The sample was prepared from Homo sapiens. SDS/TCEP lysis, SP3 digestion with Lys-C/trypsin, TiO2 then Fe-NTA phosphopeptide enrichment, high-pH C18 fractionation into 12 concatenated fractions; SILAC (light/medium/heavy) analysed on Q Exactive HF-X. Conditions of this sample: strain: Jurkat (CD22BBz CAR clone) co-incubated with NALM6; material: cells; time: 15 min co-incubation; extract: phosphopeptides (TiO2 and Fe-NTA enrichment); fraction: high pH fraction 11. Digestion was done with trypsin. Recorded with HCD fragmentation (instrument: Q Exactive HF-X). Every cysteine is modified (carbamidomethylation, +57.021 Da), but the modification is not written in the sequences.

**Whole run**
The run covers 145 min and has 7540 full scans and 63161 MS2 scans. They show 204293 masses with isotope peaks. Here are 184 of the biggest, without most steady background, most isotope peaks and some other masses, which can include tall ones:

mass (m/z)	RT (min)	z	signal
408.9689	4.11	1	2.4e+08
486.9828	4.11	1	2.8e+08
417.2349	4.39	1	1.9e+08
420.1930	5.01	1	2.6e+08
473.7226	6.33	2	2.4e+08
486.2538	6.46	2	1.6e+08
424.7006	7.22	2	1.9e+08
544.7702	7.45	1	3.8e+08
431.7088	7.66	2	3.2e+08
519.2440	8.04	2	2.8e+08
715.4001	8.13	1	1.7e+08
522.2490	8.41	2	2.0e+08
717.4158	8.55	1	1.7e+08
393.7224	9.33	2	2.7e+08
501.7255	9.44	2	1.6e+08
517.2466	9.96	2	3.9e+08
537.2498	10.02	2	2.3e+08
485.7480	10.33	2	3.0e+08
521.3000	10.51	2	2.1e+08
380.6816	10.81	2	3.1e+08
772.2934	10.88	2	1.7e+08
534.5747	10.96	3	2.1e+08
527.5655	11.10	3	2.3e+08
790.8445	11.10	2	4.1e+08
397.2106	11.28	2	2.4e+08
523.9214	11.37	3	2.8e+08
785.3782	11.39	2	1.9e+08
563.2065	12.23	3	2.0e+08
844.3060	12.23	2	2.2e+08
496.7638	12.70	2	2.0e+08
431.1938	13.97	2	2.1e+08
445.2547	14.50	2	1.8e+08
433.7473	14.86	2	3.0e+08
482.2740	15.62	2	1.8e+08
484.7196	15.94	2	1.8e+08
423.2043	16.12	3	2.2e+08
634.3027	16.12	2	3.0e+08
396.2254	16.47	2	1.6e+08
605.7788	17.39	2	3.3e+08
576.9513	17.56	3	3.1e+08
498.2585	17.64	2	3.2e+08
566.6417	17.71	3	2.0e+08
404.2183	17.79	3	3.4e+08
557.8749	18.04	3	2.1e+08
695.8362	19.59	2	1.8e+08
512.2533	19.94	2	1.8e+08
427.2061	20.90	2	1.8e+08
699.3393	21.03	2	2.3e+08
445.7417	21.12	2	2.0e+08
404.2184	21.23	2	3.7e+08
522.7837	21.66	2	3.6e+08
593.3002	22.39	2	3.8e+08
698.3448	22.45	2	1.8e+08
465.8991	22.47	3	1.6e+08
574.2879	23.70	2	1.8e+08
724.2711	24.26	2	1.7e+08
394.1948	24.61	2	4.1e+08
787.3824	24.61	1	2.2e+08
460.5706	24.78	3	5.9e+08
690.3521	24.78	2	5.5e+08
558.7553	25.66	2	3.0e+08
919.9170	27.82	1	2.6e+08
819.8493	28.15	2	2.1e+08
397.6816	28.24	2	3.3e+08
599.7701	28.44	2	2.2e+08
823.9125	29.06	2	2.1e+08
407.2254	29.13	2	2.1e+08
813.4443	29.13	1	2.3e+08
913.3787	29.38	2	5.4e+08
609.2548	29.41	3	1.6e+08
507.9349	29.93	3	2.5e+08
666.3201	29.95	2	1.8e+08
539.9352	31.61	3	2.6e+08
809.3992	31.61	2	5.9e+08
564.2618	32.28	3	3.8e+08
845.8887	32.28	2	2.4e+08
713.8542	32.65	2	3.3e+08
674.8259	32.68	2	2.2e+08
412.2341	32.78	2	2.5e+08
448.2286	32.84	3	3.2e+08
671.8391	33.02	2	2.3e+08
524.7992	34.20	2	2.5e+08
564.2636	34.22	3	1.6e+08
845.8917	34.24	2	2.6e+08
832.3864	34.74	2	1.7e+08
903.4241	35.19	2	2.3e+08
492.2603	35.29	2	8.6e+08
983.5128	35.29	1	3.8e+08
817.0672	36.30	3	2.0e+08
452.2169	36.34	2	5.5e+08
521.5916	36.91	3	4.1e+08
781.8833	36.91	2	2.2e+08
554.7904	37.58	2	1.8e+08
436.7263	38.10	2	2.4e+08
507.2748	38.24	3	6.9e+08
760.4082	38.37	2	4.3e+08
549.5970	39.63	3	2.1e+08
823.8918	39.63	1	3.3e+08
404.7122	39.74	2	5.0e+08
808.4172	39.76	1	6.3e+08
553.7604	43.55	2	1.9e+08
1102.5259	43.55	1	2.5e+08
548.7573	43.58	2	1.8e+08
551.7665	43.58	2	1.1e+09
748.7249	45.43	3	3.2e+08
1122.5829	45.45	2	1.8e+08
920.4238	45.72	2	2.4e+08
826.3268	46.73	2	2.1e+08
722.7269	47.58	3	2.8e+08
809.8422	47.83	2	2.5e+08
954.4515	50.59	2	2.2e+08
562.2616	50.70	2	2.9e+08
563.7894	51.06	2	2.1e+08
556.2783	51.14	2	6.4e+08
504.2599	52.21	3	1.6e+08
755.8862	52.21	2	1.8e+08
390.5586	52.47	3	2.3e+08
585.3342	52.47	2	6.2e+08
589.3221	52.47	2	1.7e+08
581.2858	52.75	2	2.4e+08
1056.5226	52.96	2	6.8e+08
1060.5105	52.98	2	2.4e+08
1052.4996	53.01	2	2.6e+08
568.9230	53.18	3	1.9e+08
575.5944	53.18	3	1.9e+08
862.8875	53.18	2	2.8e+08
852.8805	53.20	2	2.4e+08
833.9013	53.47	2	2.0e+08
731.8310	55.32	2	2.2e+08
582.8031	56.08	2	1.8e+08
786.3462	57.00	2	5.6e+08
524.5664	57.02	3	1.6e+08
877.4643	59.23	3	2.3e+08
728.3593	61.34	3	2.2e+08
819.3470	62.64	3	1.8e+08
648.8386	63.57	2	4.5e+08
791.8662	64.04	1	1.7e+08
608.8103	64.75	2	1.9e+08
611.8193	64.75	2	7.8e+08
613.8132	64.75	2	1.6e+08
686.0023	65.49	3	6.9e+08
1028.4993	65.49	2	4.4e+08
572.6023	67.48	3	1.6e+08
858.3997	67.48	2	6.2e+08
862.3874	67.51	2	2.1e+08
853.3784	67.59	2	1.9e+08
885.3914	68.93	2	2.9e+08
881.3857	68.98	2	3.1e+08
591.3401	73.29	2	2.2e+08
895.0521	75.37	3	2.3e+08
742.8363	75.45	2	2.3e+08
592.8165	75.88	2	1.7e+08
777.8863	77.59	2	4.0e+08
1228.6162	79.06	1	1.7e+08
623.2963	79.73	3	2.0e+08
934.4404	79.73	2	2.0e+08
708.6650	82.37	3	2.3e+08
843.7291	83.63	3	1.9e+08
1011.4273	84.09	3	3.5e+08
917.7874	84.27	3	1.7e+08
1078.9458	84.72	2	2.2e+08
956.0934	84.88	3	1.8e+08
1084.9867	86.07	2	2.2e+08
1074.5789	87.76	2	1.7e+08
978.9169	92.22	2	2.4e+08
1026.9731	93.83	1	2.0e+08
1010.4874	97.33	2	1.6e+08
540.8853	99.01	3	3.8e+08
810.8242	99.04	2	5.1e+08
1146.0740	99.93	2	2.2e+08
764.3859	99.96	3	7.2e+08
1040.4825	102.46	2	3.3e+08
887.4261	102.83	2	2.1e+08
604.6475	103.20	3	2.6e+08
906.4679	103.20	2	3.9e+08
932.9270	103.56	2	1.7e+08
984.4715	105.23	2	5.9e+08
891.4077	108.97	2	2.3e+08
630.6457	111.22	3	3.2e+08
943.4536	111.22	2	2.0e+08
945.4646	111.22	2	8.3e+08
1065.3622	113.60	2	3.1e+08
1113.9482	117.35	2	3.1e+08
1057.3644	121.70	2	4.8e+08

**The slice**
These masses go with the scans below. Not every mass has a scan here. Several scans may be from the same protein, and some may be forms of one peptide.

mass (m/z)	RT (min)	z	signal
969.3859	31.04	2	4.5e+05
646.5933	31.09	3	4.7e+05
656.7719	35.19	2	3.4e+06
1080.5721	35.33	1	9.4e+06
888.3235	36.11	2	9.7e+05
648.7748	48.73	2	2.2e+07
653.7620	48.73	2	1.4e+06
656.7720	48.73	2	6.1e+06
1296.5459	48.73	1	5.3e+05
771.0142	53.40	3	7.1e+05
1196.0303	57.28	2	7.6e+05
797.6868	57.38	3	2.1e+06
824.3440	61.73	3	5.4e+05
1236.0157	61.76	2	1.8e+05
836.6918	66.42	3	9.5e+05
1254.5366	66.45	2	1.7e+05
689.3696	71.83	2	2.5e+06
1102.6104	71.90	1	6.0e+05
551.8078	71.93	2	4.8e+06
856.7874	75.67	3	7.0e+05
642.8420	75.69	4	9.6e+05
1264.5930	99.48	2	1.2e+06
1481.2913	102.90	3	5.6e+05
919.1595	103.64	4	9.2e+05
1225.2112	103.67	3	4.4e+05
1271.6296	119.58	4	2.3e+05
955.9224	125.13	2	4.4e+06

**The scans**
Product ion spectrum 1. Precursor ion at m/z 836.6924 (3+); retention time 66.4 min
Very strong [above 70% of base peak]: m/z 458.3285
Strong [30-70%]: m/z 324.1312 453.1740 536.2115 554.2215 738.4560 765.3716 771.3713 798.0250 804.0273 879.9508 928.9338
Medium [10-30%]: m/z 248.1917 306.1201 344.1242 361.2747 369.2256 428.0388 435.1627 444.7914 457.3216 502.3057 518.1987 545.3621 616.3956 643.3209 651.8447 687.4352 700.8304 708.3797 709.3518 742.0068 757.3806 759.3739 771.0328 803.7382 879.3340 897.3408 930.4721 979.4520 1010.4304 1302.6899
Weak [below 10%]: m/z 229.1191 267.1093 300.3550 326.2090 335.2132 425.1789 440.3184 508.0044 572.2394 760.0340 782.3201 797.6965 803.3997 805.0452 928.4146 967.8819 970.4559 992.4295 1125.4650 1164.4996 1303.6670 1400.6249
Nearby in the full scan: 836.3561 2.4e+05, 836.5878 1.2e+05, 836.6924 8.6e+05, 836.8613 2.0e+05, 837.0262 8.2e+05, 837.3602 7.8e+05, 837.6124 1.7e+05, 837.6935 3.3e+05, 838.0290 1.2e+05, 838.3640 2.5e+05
Call: EGHETPMDIDS(ph)DDS(ph)K(+4)AASPPLK(+4) [99%]
From: E3 ubiquitin-protein ligase DTX3L (DTX3L, Q8TDB6)
Interpreted peaks: 229.12 internal DI | 267.11 internal HE | 306.12 b3-H2O | 324.13 b3 | 335.21 y7-H2O(2+) | 361.27 y3 | 425.18 a4 | 435.16 b4-H2O | 440.32 y4-H2O | 444.79 y9-H3PO4(2+) | 453.17 b4 | 458.33 y4 | 502.31 y10-H3PO4(2+) | 536.21 b5-H2O | 545.36 y5 | 554.22 b5 | 572.24 internal PMDID | 616.40 y6 | 643.32 y12-H3PO4(2+) | 687.44 y7 | 700.83 y13-H3PO4(2+) | 757.38 y14-H3PO4(2+) | 782.32 b7 | 804.03 prec-H3PO4(3+) | 879.33 b8-H2O | 897.34 b8 | 928.93 y17-H3PO4(2+) | 979.45 y18-H3PO4(2+) | 992.43 b9-H2O | 1010.43 b9 | 1125.47 b10

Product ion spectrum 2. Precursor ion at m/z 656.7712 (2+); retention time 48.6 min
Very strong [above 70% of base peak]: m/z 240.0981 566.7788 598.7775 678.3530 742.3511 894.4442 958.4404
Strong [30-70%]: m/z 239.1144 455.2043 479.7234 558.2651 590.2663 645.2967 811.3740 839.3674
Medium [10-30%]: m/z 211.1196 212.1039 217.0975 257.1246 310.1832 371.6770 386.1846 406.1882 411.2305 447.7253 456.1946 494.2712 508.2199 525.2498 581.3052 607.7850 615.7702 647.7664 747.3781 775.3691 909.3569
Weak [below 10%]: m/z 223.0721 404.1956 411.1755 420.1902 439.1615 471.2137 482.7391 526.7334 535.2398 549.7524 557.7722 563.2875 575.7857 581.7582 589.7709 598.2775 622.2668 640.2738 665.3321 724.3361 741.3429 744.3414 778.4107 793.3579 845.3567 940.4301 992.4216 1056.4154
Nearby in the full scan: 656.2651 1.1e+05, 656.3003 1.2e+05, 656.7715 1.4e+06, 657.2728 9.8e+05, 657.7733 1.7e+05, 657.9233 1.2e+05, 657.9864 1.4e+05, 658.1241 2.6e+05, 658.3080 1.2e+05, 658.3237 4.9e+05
Call: QQFS(ph)PSM(ox)TER(+6) [99%]
From: E3 ubiquitin-protein ligase DTX3L (DTX3L, Q8TDB6)
Interpreted peaks: 239.11 b2-H2O | 240.10 b2-NH3 | 257.12 b2 | 310.18 y2 | 371.68 y6(2+) | 386.18 b3-H2O | 404.20 b3 | 406.19 y7-H3PO4(2+) | 411.23 y3 | 479.72 y8-H3PO4(2+) | 558.27 y4 | 607.79 prec-H3PO4(2+) | 645.30 y5 | 647.77 prec-H2O(2+) | 678.35 y6-CH4SO | 724.34 y6-H2O | 742.35 y6 | 811.37 y7-H3PO4 | 845.36 y7-CH4SO | 909.36 y7 | 958.44 y8-H3PO4 | 992.42 y8-CH4SO | 1056.42 y8

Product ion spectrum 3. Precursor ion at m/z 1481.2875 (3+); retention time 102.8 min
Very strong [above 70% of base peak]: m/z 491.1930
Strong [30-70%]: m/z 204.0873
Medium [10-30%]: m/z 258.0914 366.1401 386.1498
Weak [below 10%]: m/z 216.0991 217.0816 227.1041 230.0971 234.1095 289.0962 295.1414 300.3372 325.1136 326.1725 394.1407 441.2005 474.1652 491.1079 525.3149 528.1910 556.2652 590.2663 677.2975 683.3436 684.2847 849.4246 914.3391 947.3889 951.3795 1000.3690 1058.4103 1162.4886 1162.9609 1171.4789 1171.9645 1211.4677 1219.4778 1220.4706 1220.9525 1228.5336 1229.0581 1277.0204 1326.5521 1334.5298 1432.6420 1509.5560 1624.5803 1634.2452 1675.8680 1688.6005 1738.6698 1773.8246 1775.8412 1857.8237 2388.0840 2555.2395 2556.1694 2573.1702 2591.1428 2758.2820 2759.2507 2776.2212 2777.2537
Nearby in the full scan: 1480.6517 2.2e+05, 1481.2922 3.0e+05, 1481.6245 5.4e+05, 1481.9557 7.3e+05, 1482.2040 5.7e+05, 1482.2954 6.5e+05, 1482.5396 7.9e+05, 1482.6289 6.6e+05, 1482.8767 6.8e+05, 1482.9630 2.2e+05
Call: unassigned

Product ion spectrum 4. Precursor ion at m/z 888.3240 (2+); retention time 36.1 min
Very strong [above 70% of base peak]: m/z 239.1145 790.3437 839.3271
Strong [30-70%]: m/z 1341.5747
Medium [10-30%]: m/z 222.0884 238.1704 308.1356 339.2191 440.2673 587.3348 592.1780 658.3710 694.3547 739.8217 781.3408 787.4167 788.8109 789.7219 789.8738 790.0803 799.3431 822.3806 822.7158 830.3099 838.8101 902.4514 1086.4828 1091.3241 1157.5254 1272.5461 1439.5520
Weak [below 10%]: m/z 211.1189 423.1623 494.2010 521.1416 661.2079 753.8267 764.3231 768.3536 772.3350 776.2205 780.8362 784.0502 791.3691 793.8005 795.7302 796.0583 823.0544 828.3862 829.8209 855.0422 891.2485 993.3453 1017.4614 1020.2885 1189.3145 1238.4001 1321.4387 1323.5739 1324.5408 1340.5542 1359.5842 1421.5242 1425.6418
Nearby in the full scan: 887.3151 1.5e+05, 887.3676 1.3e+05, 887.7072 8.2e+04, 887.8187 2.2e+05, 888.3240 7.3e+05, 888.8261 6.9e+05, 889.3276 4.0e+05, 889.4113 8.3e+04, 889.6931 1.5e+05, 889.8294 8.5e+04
Call: THS(ph)DAS(ph)DDEAFTTSK(+4) [99%]
From: Rho GTPase-activating protein 5 (ARHGAP5, Q13017)
Interpreted peaks: 211.12 a2 | 238.17 y2 | 239.11 b2 | 308.14 b3-H3PO4 | 339.22 y3 | 423.16 b4-H3PO4 | 440.27 y4 | 494.20 b5-H3PO4 | 521.14 b4 | 587.33 y5 | 592.18 b5 | 658.37 y6 | 776.22 b7-H3PO4 | 787.42 y7 | 788.81 y14-H3PO4(2+) | 839.33 prec-H3PO4(2+) | 891.25 b8-H3PO4 | 902.45 y8 | 1017.46 y9 | 1020.29 b9-H3PO4 | 1086.48 y10-H3PO4 | 1157.53 y11-H3PO4 | 1189.31 b10 | 1238.40 b11-H3PO4 | 1272.55 y12-H3PO4 | 1439.55 y13-H3PO4

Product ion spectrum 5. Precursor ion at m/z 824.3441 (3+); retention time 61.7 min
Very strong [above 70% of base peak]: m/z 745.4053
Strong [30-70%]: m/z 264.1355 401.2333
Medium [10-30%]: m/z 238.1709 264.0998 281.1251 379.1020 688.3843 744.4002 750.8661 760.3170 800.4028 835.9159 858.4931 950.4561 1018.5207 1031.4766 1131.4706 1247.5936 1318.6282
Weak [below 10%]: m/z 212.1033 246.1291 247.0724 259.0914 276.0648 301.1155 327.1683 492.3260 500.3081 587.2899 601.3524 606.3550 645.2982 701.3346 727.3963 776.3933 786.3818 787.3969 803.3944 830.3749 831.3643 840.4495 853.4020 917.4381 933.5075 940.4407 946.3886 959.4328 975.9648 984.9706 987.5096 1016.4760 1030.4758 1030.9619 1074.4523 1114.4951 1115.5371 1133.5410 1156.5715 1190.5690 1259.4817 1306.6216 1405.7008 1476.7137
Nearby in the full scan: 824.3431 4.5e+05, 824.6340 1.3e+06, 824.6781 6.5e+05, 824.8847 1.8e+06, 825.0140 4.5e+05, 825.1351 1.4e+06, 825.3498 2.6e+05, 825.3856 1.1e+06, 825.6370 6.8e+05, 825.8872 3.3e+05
Call: IR(+6)NS(ph)FVNNT(ph)QGDEENGFSDR(+6) [90%]
From: Rho GTPase-activating protein 5 (ARHGAP5, Q13017)
Interpreted peaks: 587.29 y5 | 606.36 b5-H3PO4 | 701.33 y6 | 803.39 b6 | 830.37 y7 | 917.44 b7 | 933.51 b8-H3PO4 | 1031.48 b8 | 1074.45 y9 | 1131.47 y10

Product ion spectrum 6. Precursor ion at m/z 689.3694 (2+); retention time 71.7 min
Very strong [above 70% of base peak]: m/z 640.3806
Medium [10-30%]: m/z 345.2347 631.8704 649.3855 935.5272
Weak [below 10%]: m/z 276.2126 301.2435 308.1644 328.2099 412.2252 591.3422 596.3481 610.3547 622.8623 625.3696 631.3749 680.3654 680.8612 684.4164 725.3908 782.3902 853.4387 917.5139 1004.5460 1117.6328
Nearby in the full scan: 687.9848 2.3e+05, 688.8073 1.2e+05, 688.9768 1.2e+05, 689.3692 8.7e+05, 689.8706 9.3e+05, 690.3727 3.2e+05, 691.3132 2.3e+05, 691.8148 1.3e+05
Call: R(+6)LS(ph)PLEALSSGR(+6) [99%]
From: WD repeat- and FYVE domain-containing protein 4 (WDFY4, Q6ZS81)
Interpreted peaks: 276.21 b2 | 308.16 y3-NH3 | 345.23 b3-H3PO4 | 412.23 y4 | 596.35 y6 | 640.38 prec-H3PO4(2+) | 680.37 prec-H2O(2+) | 680.86 prec-NH3(2+) | 684.42 b6-H3PO4 | 725.39 y7 | 782.39 b6 | 853.44 b7 | 917.51 y9-H2O | 935.53 y9 | 1004.55 y10-H3PO4 | 1117.63 y11-H3PO4

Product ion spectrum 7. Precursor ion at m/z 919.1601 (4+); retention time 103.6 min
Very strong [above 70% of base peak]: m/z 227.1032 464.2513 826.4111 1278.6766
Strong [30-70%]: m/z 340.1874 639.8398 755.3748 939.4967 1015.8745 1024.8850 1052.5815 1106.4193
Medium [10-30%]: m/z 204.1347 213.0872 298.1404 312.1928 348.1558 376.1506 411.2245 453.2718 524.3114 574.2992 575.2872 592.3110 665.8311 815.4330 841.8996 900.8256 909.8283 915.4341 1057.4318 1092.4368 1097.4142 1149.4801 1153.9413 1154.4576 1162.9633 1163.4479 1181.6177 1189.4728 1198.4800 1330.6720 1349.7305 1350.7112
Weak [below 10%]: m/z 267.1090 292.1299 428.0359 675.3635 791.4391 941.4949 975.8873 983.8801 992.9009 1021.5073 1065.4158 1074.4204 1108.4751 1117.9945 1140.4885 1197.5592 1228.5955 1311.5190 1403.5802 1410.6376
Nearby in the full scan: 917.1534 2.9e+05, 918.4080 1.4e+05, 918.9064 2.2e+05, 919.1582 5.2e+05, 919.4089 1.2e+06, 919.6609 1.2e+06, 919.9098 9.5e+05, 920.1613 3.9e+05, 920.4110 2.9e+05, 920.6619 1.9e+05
Call: EHM(ox)M(ox)DGVTTRTFCGT(ph)PDYIAPEIIAYQPYGK [35%] or EHM(ox)M(ox)DGVT(ph)TRTFCGTPDYIAPEIIAYQPYGK [20%] or EHM(ox)M(ox)DGVTT(ph)RTFCGTPDYIAPEIIAYQPYGK [15%] or EHM(ox)M(ox)DGVTTRT(ph)FCGTPDYIAPEIIAYQPYGK [15%]
From: Protein kinase C alpha type (PRKCA, P17252)
Interpreted peaks for the leading candidate: 204.13 y2 | 213.09 internal PD | 227.10 internal PE | 267.11 b2 | 292.13 internal YQ | 298.14 internal APE | 340.19 internal PEI | 376.15 internal PDY | 411.22 internal IAPE | 453.27 internal PEII | 464.25 y4 | 524.31 internal PEIIA | 575.29 y5-NH3 | 592.31 y5 | 639.84 y11(2+) | 675.36 y12(2+) | 755.37 y6 | 826.41 y7 | 909.83 b15-H2O(2+) | 939.50 y8 | 975.89 b17-H3PO4(2+) | 1015.87 b17-H2O(2+) | 1024.89 b17(2+) | 1052.58 y9 | 1057.43 b18-H3PO4(2+) | 1097.41 b18-H2O(2+) | 1106.42 b18(2+) | 1149.48 b20-H3PO4(2+) | 1153.94 b19-H2O(2+) | 1154.46 b19-NH3(2+) | 1162.96 b19(2+) | 1181.62 y10 | 1189.47 b20-H2O(2+) | 1198.48 b20(2+) | 1278.68 y11 | 1311.52 b22(2+) | 1349.73 y12

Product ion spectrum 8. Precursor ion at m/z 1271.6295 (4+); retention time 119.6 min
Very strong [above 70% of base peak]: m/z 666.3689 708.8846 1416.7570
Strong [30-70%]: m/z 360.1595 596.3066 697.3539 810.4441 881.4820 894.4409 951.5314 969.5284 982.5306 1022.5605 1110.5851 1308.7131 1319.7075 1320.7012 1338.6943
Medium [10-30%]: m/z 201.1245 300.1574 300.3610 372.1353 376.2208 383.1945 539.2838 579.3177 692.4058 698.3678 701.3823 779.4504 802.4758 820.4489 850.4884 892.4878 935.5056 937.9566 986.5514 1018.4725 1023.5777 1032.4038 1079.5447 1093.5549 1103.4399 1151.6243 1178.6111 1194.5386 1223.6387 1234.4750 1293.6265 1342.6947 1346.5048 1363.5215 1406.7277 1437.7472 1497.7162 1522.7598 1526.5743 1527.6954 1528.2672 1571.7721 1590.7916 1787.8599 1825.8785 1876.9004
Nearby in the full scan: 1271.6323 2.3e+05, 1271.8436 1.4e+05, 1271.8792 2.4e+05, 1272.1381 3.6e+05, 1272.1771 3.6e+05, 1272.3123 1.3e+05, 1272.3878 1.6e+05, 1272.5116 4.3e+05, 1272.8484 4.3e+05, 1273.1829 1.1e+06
Call: not identified

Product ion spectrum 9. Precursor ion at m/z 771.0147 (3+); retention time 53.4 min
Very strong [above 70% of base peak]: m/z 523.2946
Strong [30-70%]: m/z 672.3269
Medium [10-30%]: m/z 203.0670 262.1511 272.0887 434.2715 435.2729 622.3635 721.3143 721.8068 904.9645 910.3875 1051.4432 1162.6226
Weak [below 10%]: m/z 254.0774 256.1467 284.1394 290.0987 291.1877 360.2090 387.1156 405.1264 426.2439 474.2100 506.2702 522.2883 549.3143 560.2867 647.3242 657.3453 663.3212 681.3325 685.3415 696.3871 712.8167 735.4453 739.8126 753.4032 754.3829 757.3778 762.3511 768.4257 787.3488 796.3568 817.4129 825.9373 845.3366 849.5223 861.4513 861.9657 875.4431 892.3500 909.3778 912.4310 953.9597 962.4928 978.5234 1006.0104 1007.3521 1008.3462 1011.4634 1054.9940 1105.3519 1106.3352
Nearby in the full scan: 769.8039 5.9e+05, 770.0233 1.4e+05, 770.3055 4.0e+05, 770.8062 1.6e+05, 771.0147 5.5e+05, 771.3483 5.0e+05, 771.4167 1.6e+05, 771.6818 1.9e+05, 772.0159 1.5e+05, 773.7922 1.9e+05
Call: DSSDSADGR(+6)AT(ph)PSENLVPSSAR(+6) [98%]
From: Cleavage and polyadenylation specificity factor subunit 7 (CPSF7, Q8N684)
Interpreted peaks: 203.07 b2 | 262.15 y5(2+) | 272.09 b3-H2O | 290.10 b3 | 291.19 internal GR(+6)A | 387.12 b4-H2O | 405.13 b4 | 426.24 y4 | 506.27 y5-NH3 | 523.29 y5 | 622.36 y6 | 663.32 y12-H2O(2+) | 672.33 y12(2+) | 735.45 y7 | 739.81 b15-H3PO4(2+) | 768.43 y15-H3PO4(2+) | 796.36 b16-H3PO4(2+) | 817.41 y15(2+) | 825.94 y16-H3PO4(2+) | 845.34 b16(2+) | 861.45 y17-H3PO4(2+) | 904.96 y18-H3PO4(2+) | 953.96 y18(2+) | 962.49 y19-H3PO4(2+) | 978.52 y9 | 1006.01 y20-H3PO4(2+) | 1011.46 y19(2+) | 1051.44 b11-H3PO4 | 1054.99 y20(2+) | 1162.62 y11

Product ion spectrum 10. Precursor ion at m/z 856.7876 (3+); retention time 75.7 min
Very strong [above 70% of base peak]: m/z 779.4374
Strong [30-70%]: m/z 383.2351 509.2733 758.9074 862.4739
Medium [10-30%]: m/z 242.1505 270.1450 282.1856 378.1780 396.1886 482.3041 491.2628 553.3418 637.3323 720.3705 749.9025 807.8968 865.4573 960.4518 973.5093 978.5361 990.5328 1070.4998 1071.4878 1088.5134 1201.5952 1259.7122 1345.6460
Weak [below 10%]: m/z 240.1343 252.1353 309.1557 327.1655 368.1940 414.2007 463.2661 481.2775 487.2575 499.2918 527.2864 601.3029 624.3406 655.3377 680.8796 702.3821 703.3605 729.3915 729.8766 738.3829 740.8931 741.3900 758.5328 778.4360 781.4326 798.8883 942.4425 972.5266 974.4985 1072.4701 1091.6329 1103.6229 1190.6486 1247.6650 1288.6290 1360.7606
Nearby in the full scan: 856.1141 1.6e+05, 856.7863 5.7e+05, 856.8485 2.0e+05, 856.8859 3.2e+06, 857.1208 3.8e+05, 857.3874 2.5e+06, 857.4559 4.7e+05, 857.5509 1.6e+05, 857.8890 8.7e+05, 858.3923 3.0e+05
Call: QEPS(ph)PK(+4)PNNK(+4)TPAILYTYSGLR(+6) [70%] or QEPSPK(+4)PNNK(+4)T(ph)PAILYTYSGLR(+6) [5%] or something else [25%]
From: Cleavage and polyadenylation specificity factor subunit 7 (CPSF7, Q8N684), if the peptide is right
Interpreted peaks for the leading candidate: 327.17 a3 | 680.88 y12(2+) | 702.38 y6 | 865.46 y7 | 978.54 y8 | 1091.63 y9 | 1259.71 y11 | 1360.76 y12

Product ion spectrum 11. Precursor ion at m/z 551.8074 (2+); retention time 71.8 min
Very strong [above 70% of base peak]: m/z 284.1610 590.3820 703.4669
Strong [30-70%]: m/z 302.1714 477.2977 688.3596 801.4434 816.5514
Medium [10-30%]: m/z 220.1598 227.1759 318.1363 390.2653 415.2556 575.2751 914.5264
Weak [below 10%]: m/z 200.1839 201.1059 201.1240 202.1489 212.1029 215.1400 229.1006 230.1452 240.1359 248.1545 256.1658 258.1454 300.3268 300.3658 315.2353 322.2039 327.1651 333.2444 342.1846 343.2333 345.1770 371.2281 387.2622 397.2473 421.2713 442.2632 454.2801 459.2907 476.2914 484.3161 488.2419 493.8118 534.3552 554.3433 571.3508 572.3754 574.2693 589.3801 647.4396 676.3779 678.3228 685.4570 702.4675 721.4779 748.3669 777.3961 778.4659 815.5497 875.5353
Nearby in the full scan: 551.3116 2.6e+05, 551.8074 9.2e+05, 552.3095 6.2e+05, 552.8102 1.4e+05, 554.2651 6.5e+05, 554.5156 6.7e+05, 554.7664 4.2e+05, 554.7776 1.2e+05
Call: STIIISGIS(ph)K(+4) [99%]
From: C2 domain-containing protein 2 (C2CD2, Q9Y426)
Interpreted peaks: 201.12 internal IS | 215.14 internal TI | 220.16 y2-H3PO4 | 227.18 internal II | 240.14 internal ISG-H2O | 258.15 internal ISG | 284.16 b3-H2O | 302.17 b3 | 318.14 y2 | 333.24 y3-H3PO4 | 371.23 internal IISG | 387.26 a4 | 390.27 y4-H3PO4 | 397.25 b4-H2O | 415.26 b4 | 477.30 y5-H3PO4 | 488.24 y4 | 575.28 y5 | 590.38 y6-H3PO4 | 688.36 y6 | 703.47 y7-H3PO4 | 801.44 y7 | 816.55 y8-H3PO4 | 914.53 y8

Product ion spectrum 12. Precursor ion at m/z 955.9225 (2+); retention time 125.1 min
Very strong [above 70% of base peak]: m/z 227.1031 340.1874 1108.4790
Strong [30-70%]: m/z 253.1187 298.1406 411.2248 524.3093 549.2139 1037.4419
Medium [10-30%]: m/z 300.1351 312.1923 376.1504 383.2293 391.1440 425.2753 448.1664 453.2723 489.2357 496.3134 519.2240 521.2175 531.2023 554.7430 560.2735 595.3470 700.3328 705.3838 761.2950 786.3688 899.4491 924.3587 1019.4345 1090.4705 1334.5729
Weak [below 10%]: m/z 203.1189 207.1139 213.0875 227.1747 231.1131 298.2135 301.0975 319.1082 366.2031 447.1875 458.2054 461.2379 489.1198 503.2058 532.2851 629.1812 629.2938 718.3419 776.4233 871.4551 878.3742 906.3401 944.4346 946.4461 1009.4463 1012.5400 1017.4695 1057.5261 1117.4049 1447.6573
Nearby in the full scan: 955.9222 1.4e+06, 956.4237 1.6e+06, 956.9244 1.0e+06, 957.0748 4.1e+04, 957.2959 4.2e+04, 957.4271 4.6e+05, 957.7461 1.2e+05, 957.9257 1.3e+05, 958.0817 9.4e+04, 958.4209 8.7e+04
Call: T(ph)FCGTPDYIAPEIIAY [98%]
From: Protein kinase C alpha type (PRKCA, P17252) (or a close relative)
Interpreted peaks: 231.11 b2-H3PO4 | 253.12 y2 | 298.14 internal APE | 298.21 internal IIA | 301.10 a2 | 319.11 internal CGT | 340.19 internal PEI | 366.20 y3 | 376.15 internal PDY | 391.14 b3-H3PO4 | 411.22 internal IAPE | 448.17 b4-H3PO4 | 453.27 internal PEII | 489.12 b3 | 489.24 internal PDYI | 524.31 internal PEIIA | 549.21 b5-H3PO4 | 560.27 internal PDYIA | 629.18 b5-H2O | 705.38 y6 | 761.30 b7-H3PO4 | 776.42 y7 | 924.36 b8-H3PO4 | 1037.44 b9-H3PO4 | 1108.48 b10-H3PO4 | 1117.40 b9-H2O | 1334.57 b12-H3PO4 | 1447.66 b13-H3PO4

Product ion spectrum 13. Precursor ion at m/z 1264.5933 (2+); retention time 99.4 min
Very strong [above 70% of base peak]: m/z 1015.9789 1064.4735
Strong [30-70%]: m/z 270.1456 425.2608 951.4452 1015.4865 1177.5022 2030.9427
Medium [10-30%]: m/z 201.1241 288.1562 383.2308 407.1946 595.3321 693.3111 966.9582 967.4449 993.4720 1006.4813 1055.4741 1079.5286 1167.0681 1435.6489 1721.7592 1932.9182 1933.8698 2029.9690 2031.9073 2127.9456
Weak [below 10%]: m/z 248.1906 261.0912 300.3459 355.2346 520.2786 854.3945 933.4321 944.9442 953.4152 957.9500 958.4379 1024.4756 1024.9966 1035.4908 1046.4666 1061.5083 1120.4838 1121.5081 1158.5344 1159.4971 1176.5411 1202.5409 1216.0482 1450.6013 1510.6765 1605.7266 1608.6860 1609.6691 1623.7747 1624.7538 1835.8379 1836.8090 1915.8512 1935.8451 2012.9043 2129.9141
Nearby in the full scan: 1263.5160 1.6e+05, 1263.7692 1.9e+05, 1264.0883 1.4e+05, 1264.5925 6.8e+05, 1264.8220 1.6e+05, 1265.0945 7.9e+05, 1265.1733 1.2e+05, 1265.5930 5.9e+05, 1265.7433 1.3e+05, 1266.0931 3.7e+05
Call: TVSLPPPDLGTGTDGPAGSDTS(ph)PFR(+6) [90%] or TVSLPPPDLGTGTDGPAGSDT(ph)SPFR(+6) [10%]
From: tRNA (adenine(58)-N(1))-methyltransferase catalytic subunit TRMT61A (TRMT61A, Q96FX7)
Interpreted peaks for the leading candidate: 201.12 b2 | 270.15 b3-H2O | 288.16 b3 | 383.23 b4-H2O | 407.19 internal PPPD | 425.26 y3 | 520.28 internal PPPDL | 595.33 y5-H3PO4 | 693.31 y5 | 966.96 y20-H3PO4(2+) | 1015.49 y21-H3PO4(2+) | 1055.47 y21-H2O(2+) | 1064.47 y21(2+) | 1079.53 y11-H3PO4 | 1120.48 y10 | 1159.50 y11-H2O | 1177.50 y11 | 1450.60 y14 | 1510.68 y16-H3PO4 | 1608.69 y16 | 1623.77 y17-H3PO4 | 1721.76 y17 | 1932.92 y20-H3PO4 | 2029.97 y21-H3PO4 | 2127.95 y21

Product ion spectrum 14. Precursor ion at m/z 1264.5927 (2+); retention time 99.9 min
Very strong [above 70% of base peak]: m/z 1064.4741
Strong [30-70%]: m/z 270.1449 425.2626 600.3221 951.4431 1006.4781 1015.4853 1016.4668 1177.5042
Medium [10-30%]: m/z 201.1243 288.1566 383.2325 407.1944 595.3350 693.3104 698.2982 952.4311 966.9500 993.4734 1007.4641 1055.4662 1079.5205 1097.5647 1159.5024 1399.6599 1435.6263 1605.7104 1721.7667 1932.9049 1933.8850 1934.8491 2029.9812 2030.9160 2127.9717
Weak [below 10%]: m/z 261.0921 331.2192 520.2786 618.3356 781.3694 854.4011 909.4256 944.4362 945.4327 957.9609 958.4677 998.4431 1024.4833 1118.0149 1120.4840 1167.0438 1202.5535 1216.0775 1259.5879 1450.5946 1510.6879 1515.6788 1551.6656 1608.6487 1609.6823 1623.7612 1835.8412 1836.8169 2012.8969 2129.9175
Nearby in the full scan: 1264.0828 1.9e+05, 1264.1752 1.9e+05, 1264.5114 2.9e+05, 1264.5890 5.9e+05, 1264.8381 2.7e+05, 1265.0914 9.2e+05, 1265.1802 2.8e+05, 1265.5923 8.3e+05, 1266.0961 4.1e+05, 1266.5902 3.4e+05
The same precursor as scan 13 and at about the same time. The peaks in common include scan 13's y3, y5, y10, y11, y14, y17, y21 and y21(2+).
Call: TVSLPPPDLGTGTDGPAGSDTS(ph)PFR(+6) [90%] or TVSLPPPDLGTGTDGPAGSDT(ph)SPFR(+6) [10%]
From: tRNA (adenine(58)-N(1))-methyltransferase catalytic subunit TRMT61A (TRMT61A, Q96FX7)
Interpreted peaks for the leading candidate: 201.12 b2 | 270.14 b3-H2O | 288.16 b3 | 383.23 b4-H2O | 407.19 internal PPPD | 425.26 y3 | 520.28 internal PPPDL | 595.34 b6 | 693.31 y5 | 854.40 y8-H3PO4 | 966.95 y20-H3PO4(2+) | 1015.49 y21-H3PO4(2+) | 1055.47 y21-H2O(2+) | 1064.47 y21(2+) | 1079.52 y11-H3PO4 | 1120.48 y10 | 1159.50 y11-H2O | 1177.50 y11 | 1450.59 y14 | 1510.69 y16-H3PO4 | 1551.67 y15 | 1608.65 y16 | 1623.76 y17-H3PO4 | 1721.77 y17 | 1835.84 b20 | 1836.82 y18 | 1932.90 y20-H3PO4 | 2012.90 y20-H2O | 2029.98 y21-H3PO4 | 2030.92 y20 | 2127.97 y21

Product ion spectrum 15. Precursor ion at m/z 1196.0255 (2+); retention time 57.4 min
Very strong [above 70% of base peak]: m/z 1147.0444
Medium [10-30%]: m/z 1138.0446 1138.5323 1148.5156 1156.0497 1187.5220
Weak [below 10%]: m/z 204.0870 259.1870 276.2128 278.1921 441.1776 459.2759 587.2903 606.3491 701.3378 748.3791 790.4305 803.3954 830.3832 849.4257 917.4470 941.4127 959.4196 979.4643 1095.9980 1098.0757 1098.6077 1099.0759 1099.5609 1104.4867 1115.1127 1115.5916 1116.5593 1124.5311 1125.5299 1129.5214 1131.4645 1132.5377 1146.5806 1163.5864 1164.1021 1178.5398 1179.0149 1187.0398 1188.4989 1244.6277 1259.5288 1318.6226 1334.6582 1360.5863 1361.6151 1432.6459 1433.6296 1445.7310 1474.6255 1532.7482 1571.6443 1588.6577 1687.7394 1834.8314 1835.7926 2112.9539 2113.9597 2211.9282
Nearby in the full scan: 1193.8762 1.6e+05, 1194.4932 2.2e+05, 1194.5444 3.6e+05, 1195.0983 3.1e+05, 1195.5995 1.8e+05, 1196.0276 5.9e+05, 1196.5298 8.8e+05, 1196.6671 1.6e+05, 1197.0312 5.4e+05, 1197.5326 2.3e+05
Against scan 5, the neutral mass is about 79.97 Da lighter. Recurring here: scan 5's b6, b7, y5, y6, y7 and y10.
Call: IR(+6)NS(ph)FVNNTQGDEENGFSDR(+6) [99%]
From: Rho GTPase-activating protein 5 (ARHGAP5, Q13017)
Interpreted peaks: 259.19 b2-NH3 | 276.21 b2 | 459.28 b4-H3PO4 | 587.29 y5 | 606.35 b5-H3PO4 | 701.34 y6 | 803.40 b6 | 830.38 y7 | 917.45 b7 | 941.41 y8-H2O | 959.42 y8 | 1131.46 y10 | 1132.54 b9 | 1147.04 prec-H3PO4(2+) | 1187.04 prec-H2O(2+) | 1187.52 prec-NH3(2+) | 1259.53 y11 | 1334.66 b12-H3PO4 | 1360.59 y12 | 1432.65 b12 | 1474.63 y13 | 1571.64 y14-NH3 | 1588.66 y14 | 1687.74 y15 | 1834.83 y16 | 2112.95 b19-H3PO4 | 2113.96 b19-H3PO4+i

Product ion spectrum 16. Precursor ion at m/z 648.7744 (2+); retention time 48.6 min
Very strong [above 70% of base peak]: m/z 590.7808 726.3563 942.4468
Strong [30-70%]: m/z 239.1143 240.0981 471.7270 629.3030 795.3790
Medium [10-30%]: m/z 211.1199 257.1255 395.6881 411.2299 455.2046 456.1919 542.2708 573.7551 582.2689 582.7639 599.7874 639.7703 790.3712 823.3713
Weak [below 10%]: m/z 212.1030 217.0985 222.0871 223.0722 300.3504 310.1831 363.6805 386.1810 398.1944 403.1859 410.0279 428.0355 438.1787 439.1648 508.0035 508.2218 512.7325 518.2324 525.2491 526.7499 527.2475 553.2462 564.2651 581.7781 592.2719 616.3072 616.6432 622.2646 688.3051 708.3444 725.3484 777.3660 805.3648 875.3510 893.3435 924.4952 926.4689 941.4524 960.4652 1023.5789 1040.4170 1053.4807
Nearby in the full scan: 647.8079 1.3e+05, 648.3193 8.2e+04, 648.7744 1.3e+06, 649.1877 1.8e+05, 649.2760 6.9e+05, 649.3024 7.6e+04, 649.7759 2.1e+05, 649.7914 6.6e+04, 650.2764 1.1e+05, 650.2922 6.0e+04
Against scan 2, this peptide measures about 15.99 Da lighter. Recurring here: scan 2's b2, y2 and y3. Shifted by that mass, divided by the ion's charge: that scan's y4 to 542.27, y5 to 629.30, y6 to 726.36, y6(2+) to 363.68, y7 to 893.34.
Call: QQFS(ph)PSMTER(+6) [99%]
From: E3 ubiquitin-protein ligase DTX3L (DTX3L, Q8TDB6)
Interpreted peaks: 239.11 b2-H2O | 240.10 b2-NH3 | 257.13 b2 | 310.18 y2 | 363.68 y6(2+) | 386.18 b3-H2O | 398.19 y7-H3PO4(2+) | 411.23 y3 | 438.18 y7-H2O(2+) | 471.73 y8-H3PO4(2+) | 525.25 y4-NH3 | 542.27 y4 | 599.79 prec-H3PO4(2+) | 629.30 y5 | 639.77 prec-H2O(2+) | 708.34 y6-H2O | 726.36 y6 | 795.38 y7-H3PO4 | 875.35 y7-H2O | 893.34 y7 | 942.45 y8-H3PO4 | 1040.42 y8

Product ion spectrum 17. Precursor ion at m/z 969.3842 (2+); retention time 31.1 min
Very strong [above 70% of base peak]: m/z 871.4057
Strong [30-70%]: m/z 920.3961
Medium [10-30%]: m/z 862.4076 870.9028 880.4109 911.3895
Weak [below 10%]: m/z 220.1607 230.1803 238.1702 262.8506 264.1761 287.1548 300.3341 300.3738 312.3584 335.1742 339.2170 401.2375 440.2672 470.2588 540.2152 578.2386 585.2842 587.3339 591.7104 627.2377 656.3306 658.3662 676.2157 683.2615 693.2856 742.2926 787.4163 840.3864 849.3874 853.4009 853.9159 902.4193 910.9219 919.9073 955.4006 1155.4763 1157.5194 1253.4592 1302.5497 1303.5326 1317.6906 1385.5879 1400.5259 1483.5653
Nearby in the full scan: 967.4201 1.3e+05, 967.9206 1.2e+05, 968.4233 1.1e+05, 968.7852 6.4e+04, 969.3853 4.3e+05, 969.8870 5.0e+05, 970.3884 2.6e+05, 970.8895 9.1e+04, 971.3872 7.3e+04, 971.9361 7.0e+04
Compared with scan 4, this peptide measures about 162.12 Da heavier. Recurring here: that scan's y2, y3, y4, y5, y6 and y7. Shifted by that mass: that scan's b2 to 401.24 (b3 here), b4 to 683.26 (b5 here).
Call: R(+6)THS(ph)DAS(ph)DDEAFTTSK(+4) [98%]
From: Rho GTPase-activating protein 5 (ARHGAP5, Q13017)
Interpreted peaks: 220.16 y2-H2O | 238.17 y2 | 264.18 b2 | 339.22 y3 | 401.24 b3 | 440.27 y4 | 470.26 b4-H3PO4 | 585.28 b5-H3PO4 | 587.33 y5 | 591.71 b10-H3PO4(2+) | 627.24 b11-H3PO4(2+) | 656.33 b6-H3PO4 | 658.37 y6 | 676.22 b11(2+) | 683.26 b5 | 787.42 y7 | 920.40 prec-H3PO4(2+) | 1157.52 y11-H3PO4 | 1253.46 b11-H3PO4 | 1400.53 b12-H3PO4

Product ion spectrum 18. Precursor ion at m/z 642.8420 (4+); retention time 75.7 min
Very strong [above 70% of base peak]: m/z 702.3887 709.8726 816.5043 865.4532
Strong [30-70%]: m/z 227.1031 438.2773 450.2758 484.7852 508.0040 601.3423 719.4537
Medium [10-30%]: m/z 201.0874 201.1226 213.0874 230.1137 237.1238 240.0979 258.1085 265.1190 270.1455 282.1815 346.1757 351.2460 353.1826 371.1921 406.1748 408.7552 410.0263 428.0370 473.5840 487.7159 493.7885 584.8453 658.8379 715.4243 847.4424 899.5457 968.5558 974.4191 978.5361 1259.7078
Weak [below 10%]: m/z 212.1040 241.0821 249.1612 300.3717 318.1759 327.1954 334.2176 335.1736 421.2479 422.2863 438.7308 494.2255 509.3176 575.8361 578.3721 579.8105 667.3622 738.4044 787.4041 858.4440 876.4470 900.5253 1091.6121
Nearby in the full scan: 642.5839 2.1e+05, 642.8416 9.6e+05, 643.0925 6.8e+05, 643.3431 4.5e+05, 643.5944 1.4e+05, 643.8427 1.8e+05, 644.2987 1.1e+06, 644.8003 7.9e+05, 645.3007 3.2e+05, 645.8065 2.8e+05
Call: QEPS(ph)PK(+4)PNNK(+4)TPAILYTYSGLR(+6) [50%] or QEPSPK(+4)PNNK(+4)T(ph)PAILYTYSGLR(+6) [40%]
From: Cleavage and polyadenylation specificity factor subunit 7 (CPSF7, Q8N684)
Interpreted peaks for the leading candidate: 230.11 a2 | 240.10 b2-H2O | 241.08 b2-NH3 | 258.11 b2 | 270.15 internal TPA | 282.18 internal PAI | 334.22 y3-NH3 | 351.25 y3 | 421.25 y4-NH3 | 438.28 y4 | 601.34 y5 | 702.39 y6 | 787.40 b14-NH3(2+) | 847.44 y7-H2O | 865.45 y7 | 978.54 y8 | 1091.61 y9 | 1259.71 y11

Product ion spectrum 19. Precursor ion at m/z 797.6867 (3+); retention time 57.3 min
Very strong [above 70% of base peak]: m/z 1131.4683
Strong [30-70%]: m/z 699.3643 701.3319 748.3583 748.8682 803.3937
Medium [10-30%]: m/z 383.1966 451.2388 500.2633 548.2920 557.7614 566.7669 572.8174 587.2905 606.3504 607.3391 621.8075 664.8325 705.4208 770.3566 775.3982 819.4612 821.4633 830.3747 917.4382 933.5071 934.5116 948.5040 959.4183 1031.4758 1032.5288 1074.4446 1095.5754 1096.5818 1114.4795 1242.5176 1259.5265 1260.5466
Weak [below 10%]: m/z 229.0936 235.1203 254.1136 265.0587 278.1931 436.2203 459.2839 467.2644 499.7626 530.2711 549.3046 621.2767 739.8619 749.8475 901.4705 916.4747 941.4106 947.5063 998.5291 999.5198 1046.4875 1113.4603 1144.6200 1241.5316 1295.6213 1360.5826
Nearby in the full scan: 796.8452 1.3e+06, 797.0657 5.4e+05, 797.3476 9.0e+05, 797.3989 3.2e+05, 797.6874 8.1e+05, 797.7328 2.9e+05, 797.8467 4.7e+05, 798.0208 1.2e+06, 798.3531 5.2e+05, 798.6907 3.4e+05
Same neutral mass as scan 15, in a different charge state and at about the same time. The peaks in common include that scan's b7, y5, y6, y7, y8, y10, y11 and y12.
Call: IR(+6)NS(ph)FVNNTQGDEENGFSDR(+6) [99%]
From: Rho GTPase-activating protein 5 (ARHGAP5, Q13017)
Interpreted peaks: 229.09 internal NN | 383.20 y3 | 530.27 y4 | 557.76 b9-H2O(2+) | 566.77 b9(2+) | 587.29 y5 | 606.35 b5-H3PO4 | 701.33 y6 | 705.42 b6-H3PO4 | 775.40 a6 | 803.39 b6 | 819.46 b7-H3PO4 | 830.37 y7 | 917.44 b7 | 933.51 b8-H3PO4 | 934.51 b8-H3PO4+i | 941.41 y8-H2O | 959.42 y8 | 1031.48 b8 | 1074.44 y9 | 1113.46 y10-H2O | 1131.47 y10 | 1259.53 y11 | 1360.58 y12

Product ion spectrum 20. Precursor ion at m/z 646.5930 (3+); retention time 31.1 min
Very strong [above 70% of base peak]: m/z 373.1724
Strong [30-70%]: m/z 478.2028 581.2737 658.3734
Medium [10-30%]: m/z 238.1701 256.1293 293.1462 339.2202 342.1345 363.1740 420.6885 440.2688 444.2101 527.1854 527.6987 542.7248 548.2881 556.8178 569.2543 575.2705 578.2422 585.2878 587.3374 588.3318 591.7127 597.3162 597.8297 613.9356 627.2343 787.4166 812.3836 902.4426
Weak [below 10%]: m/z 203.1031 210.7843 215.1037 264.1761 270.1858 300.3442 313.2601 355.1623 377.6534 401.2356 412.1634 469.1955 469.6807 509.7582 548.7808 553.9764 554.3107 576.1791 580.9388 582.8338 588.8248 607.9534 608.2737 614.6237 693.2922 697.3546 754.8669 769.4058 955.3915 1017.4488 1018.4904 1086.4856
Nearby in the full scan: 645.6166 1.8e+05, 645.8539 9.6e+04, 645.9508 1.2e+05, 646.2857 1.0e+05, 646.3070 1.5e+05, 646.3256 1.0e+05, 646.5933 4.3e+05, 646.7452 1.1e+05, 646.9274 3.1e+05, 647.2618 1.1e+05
The same neutral mass as scan 17, at another charge and at about the same time. Recurring here: scan 17's b2, b3, y2, y3, y4, y5, y6 and y7.
Call: R(+6)THS(ph)DAS(ph)DDEAFTTSK(+4) [98%]
From: Rho GTPase-activating protein 5 (ARHGAP5, Q13017)
Interpreted peaks: 238.17 y2 | 264.18 b2 | 293.15 b5-H3PO4(2+) | 339.22 y3 | 342.13 b5(2+) | 377.65 b6(2+) | 401.24 b3 | 412.16 b7-H3PO4(2+) | 440.27 y4 | 469.68 b8-H3PO4(2+) | 527.19 b9-H3PO4(2+) | 576.18 b9(2+) | 585.29 b5-H3PO4 | 587.34 y5 | 591.71 b10-H3PO4(2+) | 613.94 prec-H3PO4(3+) | 627.23 b11-H3PO4(2+) | 658.37 y6 | 769.41 y7-H2O | 787.42 y7 | 902.44 y8 | 1086.49 y10-H3PO4

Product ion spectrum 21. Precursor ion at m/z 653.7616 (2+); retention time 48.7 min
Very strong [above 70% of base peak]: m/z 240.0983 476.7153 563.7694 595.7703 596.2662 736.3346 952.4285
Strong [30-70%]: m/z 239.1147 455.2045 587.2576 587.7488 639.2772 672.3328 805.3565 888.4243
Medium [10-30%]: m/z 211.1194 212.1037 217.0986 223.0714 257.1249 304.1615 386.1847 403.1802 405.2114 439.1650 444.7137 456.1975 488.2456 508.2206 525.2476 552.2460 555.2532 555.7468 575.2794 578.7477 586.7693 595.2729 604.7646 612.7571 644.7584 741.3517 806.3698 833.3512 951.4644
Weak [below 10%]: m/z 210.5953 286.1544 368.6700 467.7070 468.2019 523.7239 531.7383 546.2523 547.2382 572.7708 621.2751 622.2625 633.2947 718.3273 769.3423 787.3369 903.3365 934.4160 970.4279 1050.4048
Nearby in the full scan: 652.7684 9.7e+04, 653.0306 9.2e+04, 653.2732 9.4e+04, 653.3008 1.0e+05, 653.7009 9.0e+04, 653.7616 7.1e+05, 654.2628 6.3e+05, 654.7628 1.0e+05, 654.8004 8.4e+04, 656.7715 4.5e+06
Relative to scan 2, this peptide measures about 6.02 Da lighter. Recurring here: that scan's b2. Moved by the same mass: scan 2's y2 to 304.16, y3 to 405.21, y4 to 552.25, y5 to 639.28, y6 to 736.33.
Call: QQFS(ph)PSM(ox)TER [99%]
From: E3 ubiquitin-protein ligase DTX3L (DTX3L, Q8TDB6)
Interpreted peaks: 239.11 b2-H2O | 240.10 b2-NH3 | 257.12 b2 | 286.15 y2-H2O | 304.16 y2 | 368.67 y6(2+) | 386.18 b3-H2O | 403.18 y7-H3PO4(2+) | 405.21 y3 | 476.72 y8-H3PO4(2+) | 488.25 y4-CH4SO | 552.25 y4 | 575.28 y5-CH4SO | 604.76 prec-H3PO4(2+) | 621.28 y5-H2O | 622.26 y5-NH3 | 639.28 y5 | 644.76 prec-H2O(2+) | 672.33 y6-CH4SO | 718.33 y6-H2O | 736.33 y6 | 805.36 y7-H3PO4 | 903.34 y7 | 952.43 y8-H3PO4 | 1050.40 y8

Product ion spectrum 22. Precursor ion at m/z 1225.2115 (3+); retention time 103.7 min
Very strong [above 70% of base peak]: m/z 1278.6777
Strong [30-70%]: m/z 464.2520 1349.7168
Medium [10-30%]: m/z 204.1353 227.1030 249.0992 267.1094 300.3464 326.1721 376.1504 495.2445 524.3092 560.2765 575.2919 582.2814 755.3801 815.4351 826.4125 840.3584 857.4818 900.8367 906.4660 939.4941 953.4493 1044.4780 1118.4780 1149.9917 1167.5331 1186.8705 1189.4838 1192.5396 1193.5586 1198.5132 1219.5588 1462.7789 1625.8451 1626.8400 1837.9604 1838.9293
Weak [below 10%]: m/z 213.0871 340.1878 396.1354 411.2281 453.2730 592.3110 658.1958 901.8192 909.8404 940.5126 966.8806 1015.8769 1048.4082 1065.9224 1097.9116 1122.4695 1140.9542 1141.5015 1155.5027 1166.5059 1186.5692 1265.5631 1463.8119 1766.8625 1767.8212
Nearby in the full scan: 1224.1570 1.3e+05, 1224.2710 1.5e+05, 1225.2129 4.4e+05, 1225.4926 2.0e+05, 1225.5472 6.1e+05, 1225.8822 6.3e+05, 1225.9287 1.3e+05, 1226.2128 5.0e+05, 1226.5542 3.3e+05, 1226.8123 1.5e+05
Call: EHM(ox)M(ox)DGVTTRTFCGT(ph)PDYIAPEIIAYQPYGK [45%] or EHM(ox)M(ox)DGVT(ph)TRTFCGTPDYIAPEIIAYQPYGK [15%] or EHM(ox)M(ox)DGVTTRT(ph)FCGTPDYIAPEIIAYQPYGK [15%] or EHM(ox)M(ox)DGVTT(ph)RTFCGTPDYIAPEIIAYQPYGK [15%]
From: Protein kinase C alpha type (PRKCA, P17252)
Interpreted peaks for the leading candidate: 204.14 y2 | 213.09 internal PD | 227.10 internal PE | 249.10 b2-H2O | 267.11 b2 | 340.19 internal PEI | 376.15 internal PDY | 396.14 b3-H2O | 411.23 internal IAPE | 453.27 internal PEII | 464.25 y4 | 524.31 internal PEIIA | 560.28 internal PDYIA | 592.31 y5 | 658.20 b5-H2O | 755.38 y6 | 826.41 y7 | 909.84 b15-H2O(2+) | 939.49 y8 | 1015.88 b17-H2O(2+) | 1097.91 b18-NH3(2+) | 1278.68 y11 | 1349.72 y12

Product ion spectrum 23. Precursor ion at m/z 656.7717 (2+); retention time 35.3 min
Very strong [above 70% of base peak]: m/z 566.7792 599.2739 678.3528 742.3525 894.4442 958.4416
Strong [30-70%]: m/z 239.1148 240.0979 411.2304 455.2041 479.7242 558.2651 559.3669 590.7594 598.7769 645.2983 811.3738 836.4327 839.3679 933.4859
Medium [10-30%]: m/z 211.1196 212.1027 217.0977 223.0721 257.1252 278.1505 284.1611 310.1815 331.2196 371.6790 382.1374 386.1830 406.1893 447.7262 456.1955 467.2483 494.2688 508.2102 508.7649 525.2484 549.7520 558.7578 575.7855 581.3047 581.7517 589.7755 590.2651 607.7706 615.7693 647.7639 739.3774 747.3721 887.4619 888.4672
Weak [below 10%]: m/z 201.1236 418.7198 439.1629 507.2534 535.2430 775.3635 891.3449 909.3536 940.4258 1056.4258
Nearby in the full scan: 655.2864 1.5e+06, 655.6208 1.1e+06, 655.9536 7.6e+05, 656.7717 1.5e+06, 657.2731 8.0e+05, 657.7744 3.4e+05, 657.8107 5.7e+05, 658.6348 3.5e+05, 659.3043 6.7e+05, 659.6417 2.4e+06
Same precursor as scan 2, but 13 min earlier. Shared peaks include that scan's y2, y3, y4, y5, y6, y6(2+), y7 and y8.
Call: QQFS(ph)PSM(ox)TER(+6) [99%]
From: E3 ubiquitin-protein ligase DTX3L (DTX3L, Q8TDB6)
Interpreted peaks: 239.11 b2-H2O | 240.10 b2-NH3 | 257.13 b2 | 310.18 y2 | 371.68 y6(2+) | 386.18 b3-H2O | 406.19 y7-H3PO4(2+) | 411.23 y3 | 479.72 y8-H3PO4(2+) | 494.27 y4-CH4SO | 558.27 y4 | 645.30 y5 | 647.76 prec-H2O(2+) | 678.35 y6-CH4SO | 742.35 y6 | 811.37 y7-H3PO4 | 891.34 y7-H2O | 909.35 y7 | 958.44 y8-H3PO4 | 1056.43 y8

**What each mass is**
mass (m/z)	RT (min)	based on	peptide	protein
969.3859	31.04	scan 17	R(+6)THS(ph)DAS(ph)DDEAFTTSK(+4)	ARHGAP5
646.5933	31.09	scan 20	R(+6)THS(ph)DAS(ph)DDEAFTTSK(+4)	ARHGAP5
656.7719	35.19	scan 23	QQFS(ph)PSM(ox)TER(+6)	DTX3L
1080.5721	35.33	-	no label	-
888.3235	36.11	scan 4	THS(ph)DAS(ph)DDEAFTTSK(+4)	ARHGAP5
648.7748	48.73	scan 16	QQFS(ph)PSMTER(+6)	DTX3L
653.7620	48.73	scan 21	QQFS(ph)PSM(ox)TER	DTX3L
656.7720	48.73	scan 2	QQFS(ph)PSM(ox)TER(+6)	DTX3L
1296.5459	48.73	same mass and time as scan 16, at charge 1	QQFS(ph)PSMTER(+6)	DTX3L
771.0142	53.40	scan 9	DSSDSADGR(+6)AT(ph)PSENLVPSSAR(+6)	CPSF7
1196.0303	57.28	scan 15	IR(+6)NS(ph)FVNNTQGDEENGFSDR(+6)	ARHGAP5
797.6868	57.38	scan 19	IR(+6)NS(ph)FVNNTQGDEENGFSDR(+6)	ARHGAP5
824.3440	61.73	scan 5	IR(+6)NS(ph)FVNNT(ph)QGDEENGFSDR(+6)	ARHGAP5
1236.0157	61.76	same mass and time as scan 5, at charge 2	IR(+6)NS(ph)FVNNT(ph)QGDEENGFSDR(+6)	ARHGAP5
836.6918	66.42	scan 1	EGHETPMDIDS(ph)DDS(ph)K(+4)AASPPLK(+4)	DTX3L
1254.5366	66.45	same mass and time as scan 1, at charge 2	EGHETPMDIDS(ph)DDS(ph)K(+4)AASPPLK(+4)	DTX3L
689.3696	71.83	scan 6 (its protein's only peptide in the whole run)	R(+6)LS(ph)PLEALSSGR(+6)	WDFY4 (rests on one peptide)
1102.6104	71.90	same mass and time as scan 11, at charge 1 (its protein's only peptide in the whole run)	STIIISGIS(ph)K(+4)	C2CD2 (rests on one peptide)
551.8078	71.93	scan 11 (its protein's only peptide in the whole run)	STIIISGIS(ph)K(+4)	C2CD2 (rests on one peptide)
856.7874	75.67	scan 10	QEPS(ph)PK(+4)PNNK(+4)TPAILYTYSGLR(+6) (uncertain)	CPSF7, if the peptide is right
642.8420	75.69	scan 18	QEPS(ph)PK(+4)PNNK(+4)TPAILYTYSGLR(+6) (site uncertain)	CPSF7
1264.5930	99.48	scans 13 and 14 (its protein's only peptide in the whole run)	TVSLPPPDLGTGTDGPAGSDTS(ph)PFR(+6) (site uncertain)	TRMT61A (rests on one peptide)
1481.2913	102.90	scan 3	no label	-
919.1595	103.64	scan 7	EHM(ox)M(ox)DGVTTRTFCGT(ph)PDYIAPEIIAYQPYGK (site uncertain)	PRKCA
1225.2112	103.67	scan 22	EHM(ox)M(ox)DGVTTRTFCGT(ph)PDYIAPEIIAYQPYGK (site uncertain)	PRKCA
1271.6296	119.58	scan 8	no label	-
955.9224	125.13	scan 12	T(ph)FCGTPDYIAPEIIAY	PRKCA (or a close relative)

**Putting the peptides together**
- Scans 1, 2, 16, 21 and 23: 2 peptides of E3 ubiquitin-protein ligase DTX3L (DTX3L, Q8TDB6). These scans cover residues 199-208 and 522-543 of its 740 residues.
- Scans 4, 5, 15, 17, 19 and 20: 3 peptides of Rho GTPase-activating protein 5 (ARHGAP5, Q13017). These scans cover residues 1121-1140 and 1170-1185 of its 1502 residues.
- Scans 7, 12 and 22: 2 peptides of Protein kinase C alpha type (PRKCA, P17252). These scans cover residues 487-517 of its 672 residues. 1 of the peptides could also come from a close relative.
- Scans 9 and 18: 2 peptides of Cleavage and polyadenylation specificity factor subunit 7 (CPSF7, Q8N684). These scans cover residues 57-78 and 193-214 of its 471 residues. Scan 10 may belong here too.